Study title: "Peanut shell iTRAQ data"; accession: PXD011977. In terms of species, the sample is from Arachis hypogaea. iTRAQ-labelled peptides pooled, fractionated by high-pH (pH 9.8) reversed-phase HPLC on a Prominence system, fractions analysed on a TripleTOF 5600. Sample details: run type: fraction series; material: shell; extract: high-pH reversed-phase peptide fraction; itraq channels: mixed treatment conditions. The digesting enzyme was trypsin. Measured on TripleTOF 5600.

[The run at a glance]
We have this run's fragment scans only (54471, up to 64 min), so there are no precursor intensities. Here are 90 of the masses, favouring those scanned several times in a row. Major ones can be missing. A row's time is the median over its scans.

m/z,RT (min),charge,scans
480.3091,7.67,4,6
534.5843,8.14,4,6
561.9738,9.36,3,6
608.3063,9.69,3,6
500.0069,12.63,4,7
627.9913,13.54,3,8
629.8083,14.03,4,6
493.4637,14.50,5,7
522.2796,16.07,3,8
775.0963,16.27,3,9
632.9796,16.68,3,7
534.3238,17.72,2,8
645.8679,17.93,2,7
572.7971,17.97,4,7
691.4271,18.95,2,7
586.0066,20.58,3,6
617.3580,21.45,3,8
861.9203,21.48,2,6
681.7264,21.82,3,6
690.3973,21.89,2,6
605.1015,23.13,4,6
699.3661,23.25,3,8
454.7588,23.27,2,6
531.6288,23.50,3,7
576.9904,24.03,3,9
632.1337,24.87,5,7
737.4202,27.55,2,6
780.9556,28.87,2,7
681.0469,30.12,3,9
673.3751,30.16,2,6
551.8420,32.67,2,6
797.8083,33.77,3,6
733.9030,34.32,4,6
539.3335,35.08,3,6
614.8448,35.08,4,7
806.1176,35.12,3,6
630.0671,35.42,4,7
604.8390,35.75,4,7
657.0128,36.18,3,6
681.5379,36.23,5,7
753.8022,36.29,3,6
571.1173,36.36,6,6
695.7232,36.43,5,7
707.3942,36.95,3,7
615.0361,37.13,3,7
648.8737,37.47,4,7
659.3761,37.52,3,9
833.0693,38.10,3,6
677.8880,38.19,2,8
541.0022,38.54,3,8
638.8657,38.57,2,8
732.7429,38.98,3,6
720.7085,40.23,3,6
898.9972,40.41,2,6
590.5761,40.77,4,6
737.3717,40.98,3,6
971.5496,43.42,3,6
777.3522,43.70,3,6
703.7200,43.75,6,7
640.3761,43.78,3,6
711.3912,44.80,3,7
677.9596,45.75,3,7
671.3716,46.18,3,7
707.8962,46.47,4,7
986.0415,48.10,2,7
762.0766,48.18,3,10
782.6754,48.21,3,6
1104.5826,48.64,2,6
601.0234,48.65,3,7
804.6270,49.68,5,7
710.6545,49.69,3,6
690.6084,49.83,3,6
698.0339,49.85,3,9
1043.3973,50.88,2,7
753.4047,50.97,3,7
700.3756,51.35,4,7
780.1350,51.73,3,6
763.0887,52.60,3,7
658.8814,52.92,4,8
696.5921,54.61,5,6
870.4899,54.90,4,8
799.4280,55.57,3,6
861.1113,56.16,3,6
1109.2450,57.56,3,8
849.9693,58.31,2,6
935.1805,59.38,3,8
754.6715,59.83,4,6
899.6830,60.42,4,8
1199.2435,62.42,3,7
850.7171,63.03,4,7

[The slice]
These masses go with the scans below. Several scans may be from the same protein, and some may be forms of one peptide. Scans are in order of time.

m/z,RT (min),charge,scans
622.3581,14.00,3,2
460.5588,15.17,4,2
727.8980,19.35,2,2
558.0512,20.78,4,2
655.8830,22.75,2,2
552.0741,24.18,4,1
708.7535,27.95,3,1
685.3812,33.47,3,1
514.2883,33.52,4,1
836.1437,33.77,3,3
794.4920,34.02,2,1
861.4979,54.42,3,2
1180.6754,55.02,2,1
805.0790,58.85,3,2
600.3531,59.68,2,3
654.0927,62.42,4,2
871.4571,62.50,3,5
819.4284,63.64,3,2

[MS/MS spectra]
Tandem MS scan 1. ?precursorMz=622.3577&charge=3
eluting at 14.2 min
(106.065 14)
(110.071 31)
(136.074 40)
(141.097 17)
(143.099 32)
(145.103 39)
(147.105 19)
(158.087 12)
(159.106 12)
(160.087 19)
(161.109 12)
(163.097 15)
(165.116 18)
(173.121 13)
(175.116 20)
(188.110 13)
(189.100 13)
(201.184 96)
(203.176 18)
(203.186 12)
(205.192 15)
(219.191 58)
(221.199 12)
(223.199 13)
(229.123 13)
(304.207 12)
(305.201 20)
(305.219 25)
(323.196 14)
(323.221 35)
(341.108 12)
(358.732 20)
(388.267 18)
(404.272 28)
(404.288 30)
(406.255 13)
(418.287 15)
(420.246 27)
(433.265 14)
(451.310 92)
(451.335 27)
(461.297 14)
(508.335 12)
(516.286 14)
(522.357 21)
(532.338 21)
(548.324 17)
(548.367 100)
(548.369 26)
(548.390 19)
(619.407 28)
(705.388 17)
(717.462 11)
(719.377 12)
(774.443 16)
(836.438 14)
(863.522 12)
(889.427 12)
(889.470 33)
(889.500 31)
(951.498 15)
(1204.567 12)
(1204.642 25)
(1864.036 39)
Matched peaks: {"404.288": "b1+", "451.310": "y1+", "532.338": "b2+", "548.369": "y2+", "774.443": "b4+", "863.522": "y5+", "889.470": "b5+"}
Proposed sequence: [iTRAQ8plex]-VQNQDLSDIPK[iTRAQ8plex] (99%)

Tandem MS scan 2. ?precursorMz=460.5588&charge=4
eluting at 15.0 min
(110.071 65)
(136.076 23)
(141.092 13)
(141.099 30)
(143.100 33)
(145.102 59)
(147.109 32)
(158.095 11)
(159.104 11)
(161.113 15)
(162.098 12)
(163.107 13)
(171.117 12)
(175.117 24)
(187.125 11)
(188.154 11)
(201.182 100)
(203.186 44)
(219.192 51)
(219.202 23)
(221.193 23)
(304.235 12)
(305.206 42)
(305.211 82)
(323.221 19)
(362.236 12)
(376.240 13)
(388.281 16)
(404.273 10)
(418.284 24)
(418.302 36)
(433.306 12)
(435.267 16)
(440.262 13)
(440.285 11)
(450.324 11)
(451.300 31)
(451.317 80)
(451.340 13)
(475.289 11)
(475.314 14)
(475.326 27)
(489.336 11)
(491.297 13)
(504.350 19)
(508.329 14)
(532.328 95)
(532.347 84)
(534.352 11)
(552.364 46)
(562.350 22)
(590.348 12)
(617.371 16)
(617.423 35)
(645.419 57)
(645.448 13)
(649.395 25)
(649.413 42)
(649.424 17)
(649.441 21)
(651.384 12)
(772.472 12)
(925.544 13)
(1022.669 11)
Matched peaks: {"305.211": "cleaved tag", "418.302": "b1+", "433.306": "y1-H2O+", "451.317": "y1+", "475.314": "b2+", "504.350": "a3+", "532.347": "b3+", "534.352": "y2-H2O+", "552.364": "y2+", "617.423": "a4+", "645.419": "b4+", "645.448": "y6-H2O++", "649.424": "y3+"}
Proposed sequence: [iTRAQ8plex]-LGGIIK[iTRAQ8plex]PTK[iTRAQ8plex] (99%)

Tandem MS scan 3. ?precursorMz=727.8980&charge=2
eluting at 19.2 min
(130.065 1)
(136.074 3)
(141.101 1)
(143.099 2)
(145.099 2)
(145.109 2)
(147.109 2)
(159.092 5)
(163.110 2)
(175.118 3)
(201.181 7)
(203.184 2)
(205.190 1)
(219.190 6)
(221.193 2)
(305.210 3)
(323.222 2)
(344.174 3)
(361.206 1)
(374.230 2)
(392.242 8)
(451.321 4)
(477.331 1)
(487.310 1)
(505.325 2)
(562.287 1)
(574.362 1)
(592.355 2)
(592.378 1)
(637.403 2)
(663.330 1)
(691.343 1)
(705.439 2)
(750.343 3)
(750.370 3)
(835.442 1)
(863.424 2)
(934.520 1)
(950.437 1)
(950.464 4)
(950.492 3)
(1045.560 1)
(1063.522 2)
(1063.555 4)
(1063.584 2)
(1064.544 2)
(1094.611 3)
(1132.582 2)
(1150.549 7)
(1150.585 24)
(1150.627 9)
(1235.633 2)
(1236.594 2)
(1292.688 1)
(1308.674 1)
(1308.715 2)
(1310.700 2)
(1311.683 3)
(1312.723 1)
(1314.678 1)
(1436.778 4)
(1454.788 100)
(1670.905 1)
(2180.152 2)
Matched peaks: {"159.092": "imm. W", "175.118": "y1+", "305.210": "cleaved tag", "344.174": "y2-NH3+", "392.242": "b1+", "477.331": "a2+", "487.310": "b2-H2O+", "505.325": "b2+", "592.355": "b3+", "705.439": "b4+", "750.343": "y6+", "863.424": "y7+", "950.464": "y8+", "1063.555": "y9+", "1454.788": "parent+"}
Proposed sequence: [iTRAQ8plex]-SLSISTSNWR (99%)

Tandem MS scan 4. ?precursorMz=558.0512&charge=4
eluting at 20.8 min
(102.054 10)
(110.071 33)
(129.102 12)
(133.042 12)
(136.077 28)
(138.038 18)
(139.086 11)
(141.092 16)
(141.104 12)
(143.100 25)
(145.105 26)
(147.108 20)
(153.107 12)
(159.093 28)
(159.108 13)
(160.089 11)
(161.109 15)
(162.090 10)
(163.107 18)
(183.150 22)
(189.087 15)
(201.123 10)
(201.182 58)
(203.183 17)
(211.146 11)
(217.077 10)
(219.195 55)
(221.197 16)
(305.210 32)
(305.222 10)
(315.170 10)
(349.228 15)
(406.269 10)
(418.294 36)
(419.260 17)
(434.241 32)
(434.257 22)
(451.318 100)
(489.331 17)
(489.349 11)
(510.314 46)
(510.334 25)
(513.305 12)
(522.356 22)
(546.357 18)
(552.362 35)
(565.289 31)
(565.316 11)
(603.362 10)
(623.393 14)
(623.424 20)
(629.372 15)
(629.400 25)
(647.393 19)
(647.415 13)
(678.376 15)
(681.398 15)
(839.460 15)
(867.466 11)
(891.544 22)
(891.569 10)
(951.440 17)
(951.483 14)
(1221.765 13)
Matched peaks: {"102.054": "imm. E", "133.042": "imm. C(cam)", "305.210": "cleaved tag", "418.294": "b1+", "451.318": "y1+", "489.331": "b2+", "546.357": "b3+", "552.362": "y2+", "629.400": "b4-H2O+", "647.393": "b4+", "681.398": "y3+", "891.544": "y5+"}
Proposed sequence: [iTRAQ8plex]-IAGTVSEDTC[Carbamidomethyl]PLETK[iTRAQ8plex] (99%)

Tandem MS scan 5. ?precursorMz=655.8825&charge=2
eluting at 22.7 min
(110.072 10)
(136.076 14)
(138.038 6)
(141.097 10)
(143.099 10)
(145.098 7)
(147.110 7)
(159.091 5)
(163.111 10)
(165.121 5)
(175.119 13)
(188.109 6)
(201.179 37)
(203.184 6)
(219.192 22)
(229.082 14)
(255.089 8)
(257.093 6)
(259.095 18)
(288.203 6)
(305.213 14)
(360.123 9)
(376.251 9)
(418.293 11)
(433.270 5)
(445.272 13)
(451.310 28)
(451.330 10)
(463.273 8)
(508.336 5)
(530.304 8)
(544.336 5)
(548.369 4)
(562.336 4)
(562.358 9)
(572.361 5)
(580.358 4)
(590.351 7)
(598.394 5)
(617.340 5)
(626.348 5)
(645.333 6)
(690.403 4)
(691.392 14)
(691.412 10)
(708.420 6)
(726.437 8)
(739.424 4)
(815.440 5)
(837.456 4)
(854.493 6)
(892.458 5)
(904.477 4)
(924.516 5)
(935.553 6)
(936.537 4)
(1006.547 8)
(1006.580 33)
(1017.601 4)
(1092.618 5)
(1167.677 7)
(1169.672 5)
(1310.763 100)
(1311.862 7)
Matched peaks: {"136.076": "imm. Y", "175.119": "y1+", "305.213": "cleaved tag", "376.251": "b1+", "445.272": "b2-H2O+", "463.273": "b2+", "572.361": "y5+", "626.348": "b3+", "739.424": "b4+", "924.516": "b6+"}
Proposed sequence: [iTRAQ8plex]-ASYIGQIVR (90%)

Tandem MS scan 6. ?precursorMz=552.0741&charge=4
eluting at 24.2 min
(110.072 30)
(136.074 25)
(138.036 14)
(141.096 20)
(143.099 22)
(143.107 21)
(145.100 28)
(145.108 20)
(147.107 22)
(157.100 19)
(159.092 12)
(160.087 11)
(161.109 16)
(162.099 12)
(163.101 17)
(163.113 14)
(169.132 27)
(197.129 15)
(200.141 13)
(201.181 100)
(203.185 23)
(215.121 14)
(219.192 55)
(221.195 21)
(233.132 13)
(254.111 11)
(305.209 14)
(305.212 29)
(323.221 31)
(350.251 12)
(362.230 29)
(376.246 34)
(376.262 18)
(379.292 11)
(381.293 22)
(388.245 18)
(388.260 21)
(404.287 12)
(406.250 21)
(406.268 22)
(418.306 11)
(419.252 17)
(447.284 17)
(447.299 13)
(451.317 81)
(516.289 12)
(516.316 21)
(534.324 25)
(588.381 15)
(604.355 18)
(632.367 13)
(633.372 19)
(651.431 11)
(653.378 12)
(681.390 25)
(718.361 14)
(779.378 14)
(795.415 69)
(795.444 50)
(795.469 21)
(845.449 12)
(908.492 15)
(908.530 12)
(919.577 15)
Matched peaks: no assignments
Proposed sequence: unidentified

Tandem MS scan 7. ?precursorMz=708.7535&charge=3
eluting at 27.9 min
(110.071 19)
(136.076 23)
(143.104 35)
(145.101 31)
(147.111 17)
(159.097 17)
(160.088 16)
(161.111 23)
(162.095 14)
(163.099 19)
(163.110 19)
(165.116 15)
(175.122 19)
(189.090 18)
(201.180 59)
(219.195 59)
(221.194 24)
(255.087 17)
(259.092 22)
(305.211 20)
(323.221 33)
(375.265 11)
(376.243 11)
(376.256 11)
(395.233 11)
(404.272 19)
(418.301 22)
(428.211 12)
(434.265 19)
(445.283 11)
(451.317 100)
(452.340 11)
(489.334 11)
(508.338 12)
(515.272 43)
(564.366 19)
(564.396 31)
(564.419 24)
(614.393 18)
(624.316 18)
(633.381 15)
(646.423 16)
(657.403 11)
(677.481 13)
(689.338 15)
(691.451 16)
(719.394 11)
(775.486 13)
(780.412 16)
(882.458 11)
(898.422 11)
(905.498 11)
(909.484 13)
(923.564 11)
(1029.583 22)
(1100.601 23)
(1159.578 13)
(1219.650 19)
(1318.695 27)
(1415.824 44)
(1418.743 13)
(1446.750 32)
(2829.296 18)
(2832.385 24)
Matched peaks: no assignments
Proposed sequence: unassigned

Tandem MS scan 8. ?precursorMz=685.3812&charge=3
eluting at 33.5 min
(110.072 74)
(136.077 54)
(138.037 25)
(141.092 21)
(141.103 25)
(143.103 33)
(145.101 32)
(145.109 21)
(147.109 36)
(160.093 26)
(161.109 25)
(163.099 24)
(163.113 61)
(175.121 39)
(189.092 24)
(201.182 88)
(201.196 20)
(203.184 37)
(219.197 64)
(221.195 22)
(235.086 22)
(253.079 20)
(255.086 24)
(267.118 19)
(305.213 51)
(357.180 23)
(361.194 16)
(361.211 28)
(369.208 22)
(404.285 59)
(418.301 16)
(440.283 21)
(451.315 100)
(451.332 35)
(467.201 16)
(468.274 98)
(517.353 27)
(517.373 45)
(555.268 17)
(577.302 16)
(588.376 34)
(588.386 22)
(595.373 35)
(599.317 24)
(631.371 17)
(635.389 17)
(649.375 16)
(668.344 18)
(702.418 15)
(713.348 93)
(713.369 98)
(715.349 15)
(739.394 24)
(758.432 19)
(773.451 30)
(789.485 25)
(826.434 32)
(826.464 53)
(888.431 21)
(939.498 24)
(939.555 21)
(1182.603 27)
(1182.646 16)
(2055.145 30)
Matched peaks: {"110.072": "imm. H", "136.077": "imm. Y", "305.213": "cleaved tag", "440.283": "a1+", "451.315": "y1+", "468.274": "b1+", "588.376": "y2+", "599.317": "b2+", "702.418": "y3+", "713.369": "b3+", "773.451": "y4+", "826.434": "b4+", "1182.603": "b7+"}
Proposed sequence: [iTRAQ8plex]-YMNILQDVANHK[iTRAQ8plex] (99%)

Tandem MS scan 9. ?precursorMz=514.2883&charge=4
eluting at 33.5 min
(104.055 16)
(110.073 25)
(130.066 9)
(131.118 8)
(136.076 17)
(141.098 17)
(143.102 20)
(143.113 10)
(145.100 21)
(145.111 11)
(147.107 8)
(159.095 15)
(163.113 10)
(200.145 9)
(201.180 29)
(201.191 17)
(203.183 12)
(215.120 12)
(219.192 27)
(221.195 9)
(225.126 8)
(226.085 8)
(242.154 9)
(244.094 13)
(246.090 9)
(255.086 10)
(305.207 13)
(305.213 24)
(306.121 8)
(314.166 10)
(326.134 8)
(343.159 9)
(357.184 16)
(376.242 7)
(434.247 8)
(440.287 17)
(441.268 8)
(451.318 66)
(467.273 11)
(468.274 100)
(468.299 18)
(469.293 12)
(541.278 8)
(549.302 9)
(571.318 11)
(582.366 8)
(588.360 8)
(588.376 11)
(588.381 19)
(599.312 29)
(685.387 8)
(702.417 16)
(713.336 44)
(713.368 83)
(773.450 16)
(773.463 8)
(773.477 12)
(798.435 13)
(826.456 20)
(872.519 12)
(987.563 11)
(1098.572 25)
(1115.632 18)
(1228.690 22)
Same neutral mass as scan 8, at another charge and at about the same time. The peaks in common include scan 8's b1+, b2+, b3+, y1+, y2+, y3+ and y4+.
Matched peaks: {"104.055": "imm. M", "110.073": "imm. H", "136.076": "imm. Y", "244.094": "internal QD", "246.090": "internal MN", "305.213": "cleaved tag", "343.159": "internal QDV", "440.287": "a1+", "451.318": "y1+", "468.274": "b1+", "549.302": "y7-H2O++", "571.318": "a2+", "588.376": "y2+", "599.312": "b2+", "685.387": "y3-NH3+", "702.417": "y3+", "713.368": "b3+", "773.463": "y4+", "826.456": "b4+", "872.519": "y5+", "987.563": "y6+", "1098.572": "y7-NH3+", "1115.632": "y7+", "1228.690": "y8+"}
Proposed sequence: [iTRAQ8plex]-YMNILQDVANHK[iTRAQ8plex] (99%)

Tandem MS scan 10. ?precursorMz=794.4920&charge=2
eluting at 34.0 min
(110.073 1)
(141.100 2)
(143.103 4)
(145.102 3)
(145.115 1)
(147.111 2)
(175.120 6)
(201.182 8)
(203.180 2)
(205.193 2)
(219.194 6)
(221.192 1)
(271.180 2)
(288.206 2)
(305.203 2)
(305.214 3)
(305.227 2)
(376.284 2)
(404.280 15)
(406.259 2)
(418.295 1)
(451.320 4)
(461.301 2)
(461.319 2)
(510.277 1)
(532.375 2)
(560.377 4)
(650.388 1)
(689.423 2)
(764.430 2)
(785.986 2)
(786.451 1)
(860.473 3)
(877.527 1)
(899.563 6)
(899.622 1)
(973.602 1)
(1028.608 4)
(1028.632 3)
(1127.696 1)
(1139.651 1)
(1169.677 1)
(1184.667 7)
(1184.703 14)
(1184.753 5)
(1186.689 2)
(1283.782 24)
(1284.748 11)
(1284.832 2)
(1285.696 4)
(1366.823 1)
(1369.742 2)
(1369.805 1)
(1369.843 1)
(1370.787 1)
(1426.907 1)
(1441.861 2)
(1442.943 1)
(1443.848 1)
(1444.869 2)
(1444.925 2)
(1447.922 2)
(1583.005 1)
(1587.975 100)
Matched peaks: {"175.120": "y1+", "271.180": "y2-NH3+", "288.206": "y2+", "305.214": "cleaved tag", "376.284": "a1+", "404.280": "b1+", "461.301": "b2+", "532.375": "a3+", "560.377": "b3+", "689.423": "b4+", "785.986": "parent-NH3++", "860.473": "b6+", "899.563": "y8+", "1028.608": "y9+", "1127.696": "y10+", "1169.677": "b9-H2O+", "1184.703": "y11+", "1587.975": "parent+"}
Proposed sequence: [iTRAQ8plex]-VGVEGNLITIIR (99%)

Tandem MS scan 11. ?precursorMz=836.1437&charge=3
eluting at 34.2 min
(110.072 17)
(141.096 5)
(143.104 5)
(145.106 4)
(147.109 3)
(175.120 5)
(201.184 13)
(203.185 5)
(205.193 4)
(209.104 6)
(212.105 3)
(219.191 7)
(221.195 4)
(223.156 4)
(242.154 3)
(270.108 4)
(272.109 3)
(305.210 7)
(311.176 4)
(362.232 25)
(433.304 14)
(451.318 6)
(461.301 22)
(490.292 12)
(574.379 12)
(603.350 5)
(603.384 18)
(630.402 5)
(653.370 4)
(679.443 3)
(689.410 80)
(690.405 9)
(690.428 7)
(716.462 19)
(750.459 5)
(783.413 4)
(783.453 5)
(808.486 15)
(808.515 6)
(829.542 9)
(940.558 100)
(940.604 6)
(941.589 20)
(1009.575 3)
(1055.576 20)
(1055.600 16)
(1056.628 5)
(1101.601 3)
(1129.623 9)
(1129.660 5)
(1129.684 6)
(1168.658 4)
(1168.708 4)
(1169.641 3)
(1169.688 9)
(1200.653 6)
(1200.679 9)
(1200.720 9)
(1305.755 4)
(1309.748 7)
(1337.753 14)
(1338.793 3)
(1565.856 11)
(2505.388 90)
Matched peaks: no assignments
Proposed sequence: unassigned

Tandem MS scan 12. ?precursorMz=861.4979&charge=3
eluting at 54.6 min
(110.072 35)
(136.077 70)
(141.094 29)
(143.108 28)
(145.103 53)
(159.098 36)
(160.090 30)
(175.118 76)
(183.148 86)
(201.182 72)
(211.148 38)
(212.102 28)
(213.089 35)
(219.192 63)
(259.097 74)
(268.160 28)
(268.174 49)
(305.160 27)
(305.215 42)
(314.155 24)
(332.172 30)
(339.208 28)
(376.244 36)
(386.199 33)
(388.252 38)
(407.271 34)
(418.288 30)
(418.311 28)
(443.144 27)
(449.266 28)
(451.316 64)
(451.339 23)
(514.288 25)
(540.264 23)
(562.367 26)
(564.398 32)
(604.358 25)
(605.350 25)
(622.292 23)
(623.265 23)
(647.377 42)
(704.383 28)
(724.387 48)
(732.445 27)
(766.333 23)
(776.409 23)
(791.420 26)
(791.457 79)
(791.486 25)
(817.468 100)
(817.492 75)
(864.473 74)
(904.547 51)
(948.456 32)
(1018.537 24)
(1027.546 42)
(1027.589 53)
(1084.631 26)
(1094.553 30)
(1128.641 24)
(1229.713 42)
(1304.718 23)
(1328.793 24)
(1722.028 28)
Matched peaks: {"175.118": "y1+", "514.288": "y9++", "647.377": "b4+", "704.383": "b5+", "817.468": "b6+", "1027.589": "b8+", "1084.631": "b9+", "1128.641": "y10+"}
Proposed sequence: [iTRAQ8plex]-GIGN[Deamidated]GIPLGAVVTTPEIAEVLTR (60%) / other (40%)

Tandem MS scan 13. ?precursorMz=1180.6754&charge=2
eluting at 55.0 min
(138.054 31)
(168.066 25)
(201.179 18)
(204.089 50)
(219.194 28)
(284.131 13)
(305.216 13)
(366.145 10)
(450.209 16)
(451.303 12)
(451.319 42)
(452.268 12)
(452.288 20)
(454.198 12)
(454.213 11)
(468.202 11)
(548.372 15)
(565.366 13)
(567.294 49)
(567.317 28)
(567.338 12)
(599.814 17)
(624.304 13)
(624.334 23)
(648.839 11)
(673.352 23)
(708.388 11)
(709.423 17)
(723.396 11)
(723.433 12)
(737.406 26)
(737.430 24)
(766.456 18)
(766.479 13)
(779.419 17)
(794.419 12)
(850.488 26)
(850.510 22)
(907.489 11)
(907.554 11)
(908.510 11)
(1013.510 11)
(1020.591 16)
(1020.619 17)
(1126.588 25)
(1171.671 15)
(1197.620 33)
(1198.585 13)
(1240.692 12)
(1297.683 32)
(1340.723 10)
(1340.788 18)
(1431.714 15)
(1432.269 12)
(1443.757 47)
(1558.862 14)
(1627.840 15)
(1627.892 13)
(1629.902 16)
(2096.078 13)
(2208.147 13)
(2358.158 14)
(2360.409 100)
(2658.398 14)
Matched peaks: {"451.319": "y1+", "452.288": "b1+", "567.317": "b2+", "624.334": "b3+", "737.406": "b4+", "766.456": "y4+", "850.488": "b5+", "1020.591": "b7+", "1171.671": "parent-H2O++", "1340.723": "y9+"}
Proposed sequence: [iTRAQ8plex]-FDGILGLGFQEISVEK[iTRAQ8plex] (99%)

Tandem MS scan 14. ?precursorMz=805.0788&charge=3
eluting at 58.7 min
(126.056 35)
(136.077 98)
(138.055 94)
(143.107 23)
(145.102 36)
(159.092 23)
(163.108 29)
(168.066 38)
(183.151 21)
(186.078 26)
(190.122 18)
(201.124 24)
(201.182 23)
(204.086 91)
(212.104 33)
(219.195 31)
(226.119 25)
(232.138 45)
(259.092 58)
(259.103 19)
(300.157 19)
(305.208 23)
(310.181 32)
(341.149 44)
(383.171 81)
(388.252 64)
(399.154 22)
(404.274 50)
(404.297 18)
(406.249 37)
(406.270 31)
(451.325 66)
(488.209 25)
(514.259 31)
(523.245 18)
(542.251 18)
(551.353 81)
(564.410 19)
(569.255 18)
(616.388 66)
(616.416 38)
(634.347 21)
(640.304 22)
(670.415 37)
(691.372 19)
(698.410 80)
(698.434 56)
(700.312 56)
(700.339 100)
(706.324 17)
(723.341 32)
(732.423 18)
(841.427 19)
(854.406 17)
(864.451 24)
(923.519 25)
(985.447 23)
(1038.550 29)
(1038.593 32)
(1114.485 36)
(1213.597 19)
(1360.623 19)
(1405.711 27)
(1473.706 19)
Matched peaks: {"305.208": "cleaved tag", "404.274": "b1+", "488.209": "y6-H2O+", "551.353": "b2+", "670.415": "a3+", "698.410": "b3+", "923.519": "b5+", "1038.550": "b6+"}
Proposed sequence: [iTRAQ8plex]-VFFPQDLDSAADALLAGANSS (90%)

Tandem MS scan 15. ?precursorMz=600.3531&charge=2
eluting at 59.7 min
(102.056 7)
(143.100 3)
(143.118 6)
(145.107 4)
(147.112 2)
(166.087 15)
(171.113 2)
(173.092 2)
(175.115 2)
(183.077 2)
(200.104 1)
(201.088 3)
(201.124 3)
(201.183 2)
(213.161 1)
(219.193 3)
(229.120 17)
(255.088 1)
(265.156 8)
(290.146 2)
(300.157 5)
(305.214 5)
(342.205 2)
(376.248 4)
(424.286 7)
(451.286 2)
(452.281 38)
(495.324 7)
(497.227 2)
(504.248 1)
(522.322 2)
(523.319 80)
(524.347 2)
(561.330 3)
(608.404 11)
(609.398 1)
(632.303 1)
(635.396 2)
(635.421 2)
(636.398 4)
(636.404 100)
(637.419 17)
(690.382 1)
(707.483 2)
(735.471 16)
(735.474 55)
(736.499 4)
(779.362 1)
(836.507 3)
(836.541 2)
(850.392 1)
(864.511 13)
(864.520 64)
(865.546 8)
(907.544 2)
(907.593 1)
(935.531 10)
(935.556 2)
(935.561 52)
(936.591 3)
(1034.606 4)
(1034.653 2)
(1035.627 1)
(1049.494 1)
Matched peaks: {"102.056": "imm. E", "143.118": "internal AV-CO", "166.087": "y1+", "171.113": "internal AV", "173.092": "internal EA-CO", "183.077": "internal EA-H2O", "201.088": "internal EA", "201.124": "internal VE-CO", "213.161": "internal IV", "229.120": "internal VE", "265.156": "y2+", "300.157": "internal VEA", "305.214": "cleaved tag", "342.205": "internal IVE", "424.286": "a1+", "452.281": "b1+", "495.324": "a2+", "523.319": "b2+", "608.404": "a3+", "636.404": "b3+", "735.471": "b4+", "864.511": "b5+", "935.556": "b6+"}
Proposed sequence: [iTRAQ8plex]-FAIVEAVF (99%)

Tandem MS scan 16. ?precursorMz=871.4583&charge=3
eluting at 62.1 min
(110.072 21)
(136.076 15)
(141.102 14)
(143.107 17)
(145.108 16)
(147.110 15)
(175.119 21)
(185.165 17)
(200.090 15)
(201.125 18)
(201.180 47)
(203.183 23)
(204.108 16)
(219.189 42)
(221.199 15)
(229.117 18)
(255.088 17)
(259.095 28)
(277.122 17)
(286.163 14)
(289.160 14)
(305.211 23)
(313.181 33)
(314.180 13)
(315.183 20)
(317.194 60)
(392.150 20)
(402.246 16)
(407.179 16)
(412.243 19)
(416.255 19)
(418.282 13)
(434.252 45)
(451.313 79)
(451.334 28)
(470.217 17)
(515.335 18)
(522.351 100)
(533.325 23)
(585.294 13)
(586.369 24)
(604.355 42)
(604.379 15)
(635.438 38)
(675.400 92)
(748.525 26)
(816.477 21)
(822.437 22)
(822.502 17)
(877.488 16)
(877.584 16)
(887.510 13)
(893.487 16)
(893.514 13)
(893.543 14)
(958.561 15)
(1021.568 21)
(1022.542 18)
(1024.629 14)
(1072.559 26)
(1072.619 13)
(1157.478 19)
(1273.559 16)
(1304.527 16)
Matched peaks: {"175.119": "y1+", "289.160": "y2+", "305.211": "cleaved tag", "402.246": "y3+", "434.252": "b1+", "515.335": "y4+", "533.325": "b2+", "586.369": "y5+", "604.355": "b3+", "675.400": "b4+", "893.514": "b6+", "1021.568": "b7+", "1072.559": "y10+"}
Proposed sequence: [iTRAQ8plex]-EVAAFAQFGSDLDAATQALLNR (99%)

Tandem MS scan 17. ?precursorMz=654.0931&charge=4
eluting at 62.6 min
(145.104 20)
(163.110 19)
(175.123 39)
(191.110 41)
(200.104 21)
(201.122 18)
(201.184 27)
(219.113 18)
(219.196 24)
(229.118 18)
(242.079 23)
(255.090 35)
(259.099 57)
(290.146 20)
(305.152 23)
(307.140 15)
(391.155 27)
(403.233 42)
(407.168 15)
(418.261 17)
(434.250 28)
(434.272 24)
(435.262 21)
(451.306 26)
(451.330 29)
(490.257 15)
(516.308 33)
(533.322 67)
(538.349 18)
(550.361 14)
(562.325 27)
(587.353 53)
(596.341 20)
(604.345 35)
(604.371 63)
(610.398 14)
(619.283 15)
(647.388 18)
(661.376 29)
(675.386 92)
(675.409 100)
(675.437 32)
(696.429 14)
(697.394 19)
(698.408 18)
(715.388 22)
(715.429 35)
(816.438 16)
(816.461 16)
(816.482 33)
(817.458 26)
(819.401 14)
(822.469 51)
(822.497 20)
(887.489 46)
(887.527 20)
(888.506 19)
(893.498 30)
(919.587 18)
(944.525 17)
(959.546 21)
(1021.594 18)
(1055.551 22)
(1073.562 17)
Against scan 16, the neutral mass is about 0.99 Da heavier. The peaks in common include that scan's b1+, b2+, b4+ and b6+. Moved by the same mass: that scan's y2+ to 290.146, y3+ to 403.233, y5+ to 587.353, y10+ to 1073.562.
Matched peaks: {"290.146": "y2+", "403.233": "y3+", "434.250": "b1+", "516.308": "y4+", "533.322": "b2+", "587.353": "y5+", "604.371": "b3+", "675.409": "b4+", "816.461": "y7+", "822.469": "b5+", "887.489": "y8+", "893.498": "b6+", "1055.551": "y10-H2O+", "1073.562": "y10+"}
Proposed sequence: [iTRAQ8plex]-EVAAFAQFGSDLDAATQALLN[Deamidated]R (99%)

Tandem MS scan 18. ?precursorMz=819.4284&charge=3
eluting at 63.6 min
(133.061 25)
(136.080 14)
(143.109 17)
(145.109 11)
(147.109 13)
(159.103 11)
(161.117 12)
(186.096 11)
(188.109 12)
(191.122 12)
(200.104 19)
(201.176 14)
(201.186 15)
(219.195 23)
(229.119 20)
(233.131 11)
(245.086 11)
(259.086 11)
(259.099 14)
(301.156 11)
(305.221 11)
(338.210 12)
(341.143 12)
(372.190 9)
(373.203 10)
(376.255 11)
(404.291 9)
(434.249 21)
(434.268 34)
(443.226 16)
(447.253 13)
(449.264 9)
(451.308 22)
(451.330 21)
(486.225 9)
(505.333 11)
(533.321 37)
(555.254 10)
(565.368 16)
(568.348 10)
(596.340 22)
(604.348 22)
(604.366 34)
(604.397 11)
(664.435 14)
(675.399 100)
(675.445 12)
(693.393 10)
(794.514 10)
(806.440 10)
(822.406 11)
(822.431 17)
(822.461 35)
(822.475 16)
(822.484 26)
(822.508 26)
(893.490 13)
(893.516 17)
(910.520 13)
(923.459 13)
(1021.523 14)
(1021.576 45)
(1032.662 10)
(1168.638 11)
Compared with scan 16, the neutral mass is about 156.09 Da lighter. Shared peaks include that scan's b1+, b2+, b3+, b4+, b6+ and b7+.
Matched peaks: {"133.061": "y1+", "229.119": "y2-NH3+", "372.190": "internal AATQ", "434.249": "b1+", "505.333": "a2+", "533.321": "b2+", "604.366": "b3+", "675.399": "b4+", "822.461": "b5+", "893.516": "b6+", "1021.576": "b7+", "1168.638": "b8+"}
Proposed sequence: [iTRAQ8plex]-EVAAFAQFGSDLDAATQALLN (90%)

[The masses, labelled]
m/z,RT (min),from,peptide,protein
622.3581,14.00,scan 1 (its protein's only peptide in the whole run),[iTRAQ8plex]-VQNQDLSDIPK[iTRAQ8plex],tRNA (guanine(37)-N1)-methyltransferase (A0A445A1Y2) (rests on one peptide)
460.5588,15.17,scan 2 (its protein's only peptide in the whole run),[iTRAQ8plex]-LGGIIK[iTRAQ8plex]PTK[iTRAQ8plex],FAD dependent oxidoreductase domain-containing protein (A0A445C069) (rests on one peptide)
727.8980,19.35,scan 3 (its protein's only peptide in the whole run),[iTRAQ8plex]-SLSISTSNWR,"Carbamoyl phosphate synthase small chain, chloroplastic (A0A445B5D2) (rests on one peptide)"
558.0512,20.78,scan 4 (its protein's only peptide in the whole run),[iTRAQ8plex]-IAGTVSEDTC[Carbamidomethyl]PLETK[iTRAQ8plex],signal peptidase I (A0A445A2U4) (rests on one peptide)
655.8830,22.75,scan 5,[iTRAQ8plex]-ASYIGQIVR,DNA replication licensing factor MCM7 (A0A445CMT0)
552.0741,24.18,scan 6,unknown,-
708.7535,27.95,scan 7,unknown,-
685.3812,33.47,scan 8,[iTRAQ8plex]-YMNILQDVANHK[iTRAQ8plex],DNA replication licensing factor MCM7 (A0A445CMT0)
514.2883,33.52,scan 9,[iTRAQ8plex]-YMNILQDVANHK[iTRAQ8plex],DNA replication licensing factor MCM7 (A0A445CMT0)
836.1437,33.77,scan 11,unknown,-
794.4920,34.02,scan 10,[iTRAQ8plex]-VGVEGNLITIIR,SMP-30/Gluconolactonase/LRE-like region domain-containing protein (A0A444XHY4)
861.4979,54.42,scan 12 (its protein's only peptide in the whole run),[iTRAQ8plex]-GIGN[Deamidated]GIPLGAVVTTPEIAEVLTR (uncertain),"alanine--glyoxylate transaminase (A0A445AL94), if the peptide is right (rests on one peptide)"
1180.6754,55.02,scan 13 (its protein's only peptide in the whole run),[iTRAQ8plex]-FDGILGLGFQEISVEK[iTRAQ8plex],Aspartic proteinase (A0A444YJE1) (rests on one peptide)
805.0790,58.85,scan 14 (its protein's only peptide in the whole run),[iTRAQ8plex]-VFFPQDLDSAADALLAGANSS,Uncharacterized protein (A0A445B2H7) (rests on one peptide)
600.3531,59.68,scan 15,[iTRAQ8plex]-FAIVEAVF,SMP-30/Gluconolactonase/LRE-like region domain-containing protein (A0A444XHY4)
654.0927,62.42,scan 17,[iTRAQ8plex]-EVAAFAQFGSDLDAATQALLN[Deamidated]R,atp1
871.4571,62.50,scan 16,[iTRAQ8plex]-EVAAFAQFGSDLDAATQALLNR,atp1
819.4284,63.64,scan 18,[iTRAQ8plex]-EVAAFAQFGSDLDAATQALLN,atp1

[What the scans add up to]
- Scans 5, 8 and 9: 2 peptides of DNA replication licensing factor MCM7 (Ahy_A06g027112, A0A445CMT0). These scans cover residues 624-635 and 743-751 of its 1312 residues.
- Scans 10 and 15: 2 peptides of SMP-30/Gluconolactonase/LRE-like region domain-containing protein (Ahy_B09g096037, A0A444XHY4). These scans cover residues 178-189 and 320-327 of its 327 residues.
- Scans 16, 17 and 18: 2 peptides of ATP synthase subunit alpha (atp1, A0A8F2YUP9). These scans cover residues 402-423 of its 507 residues.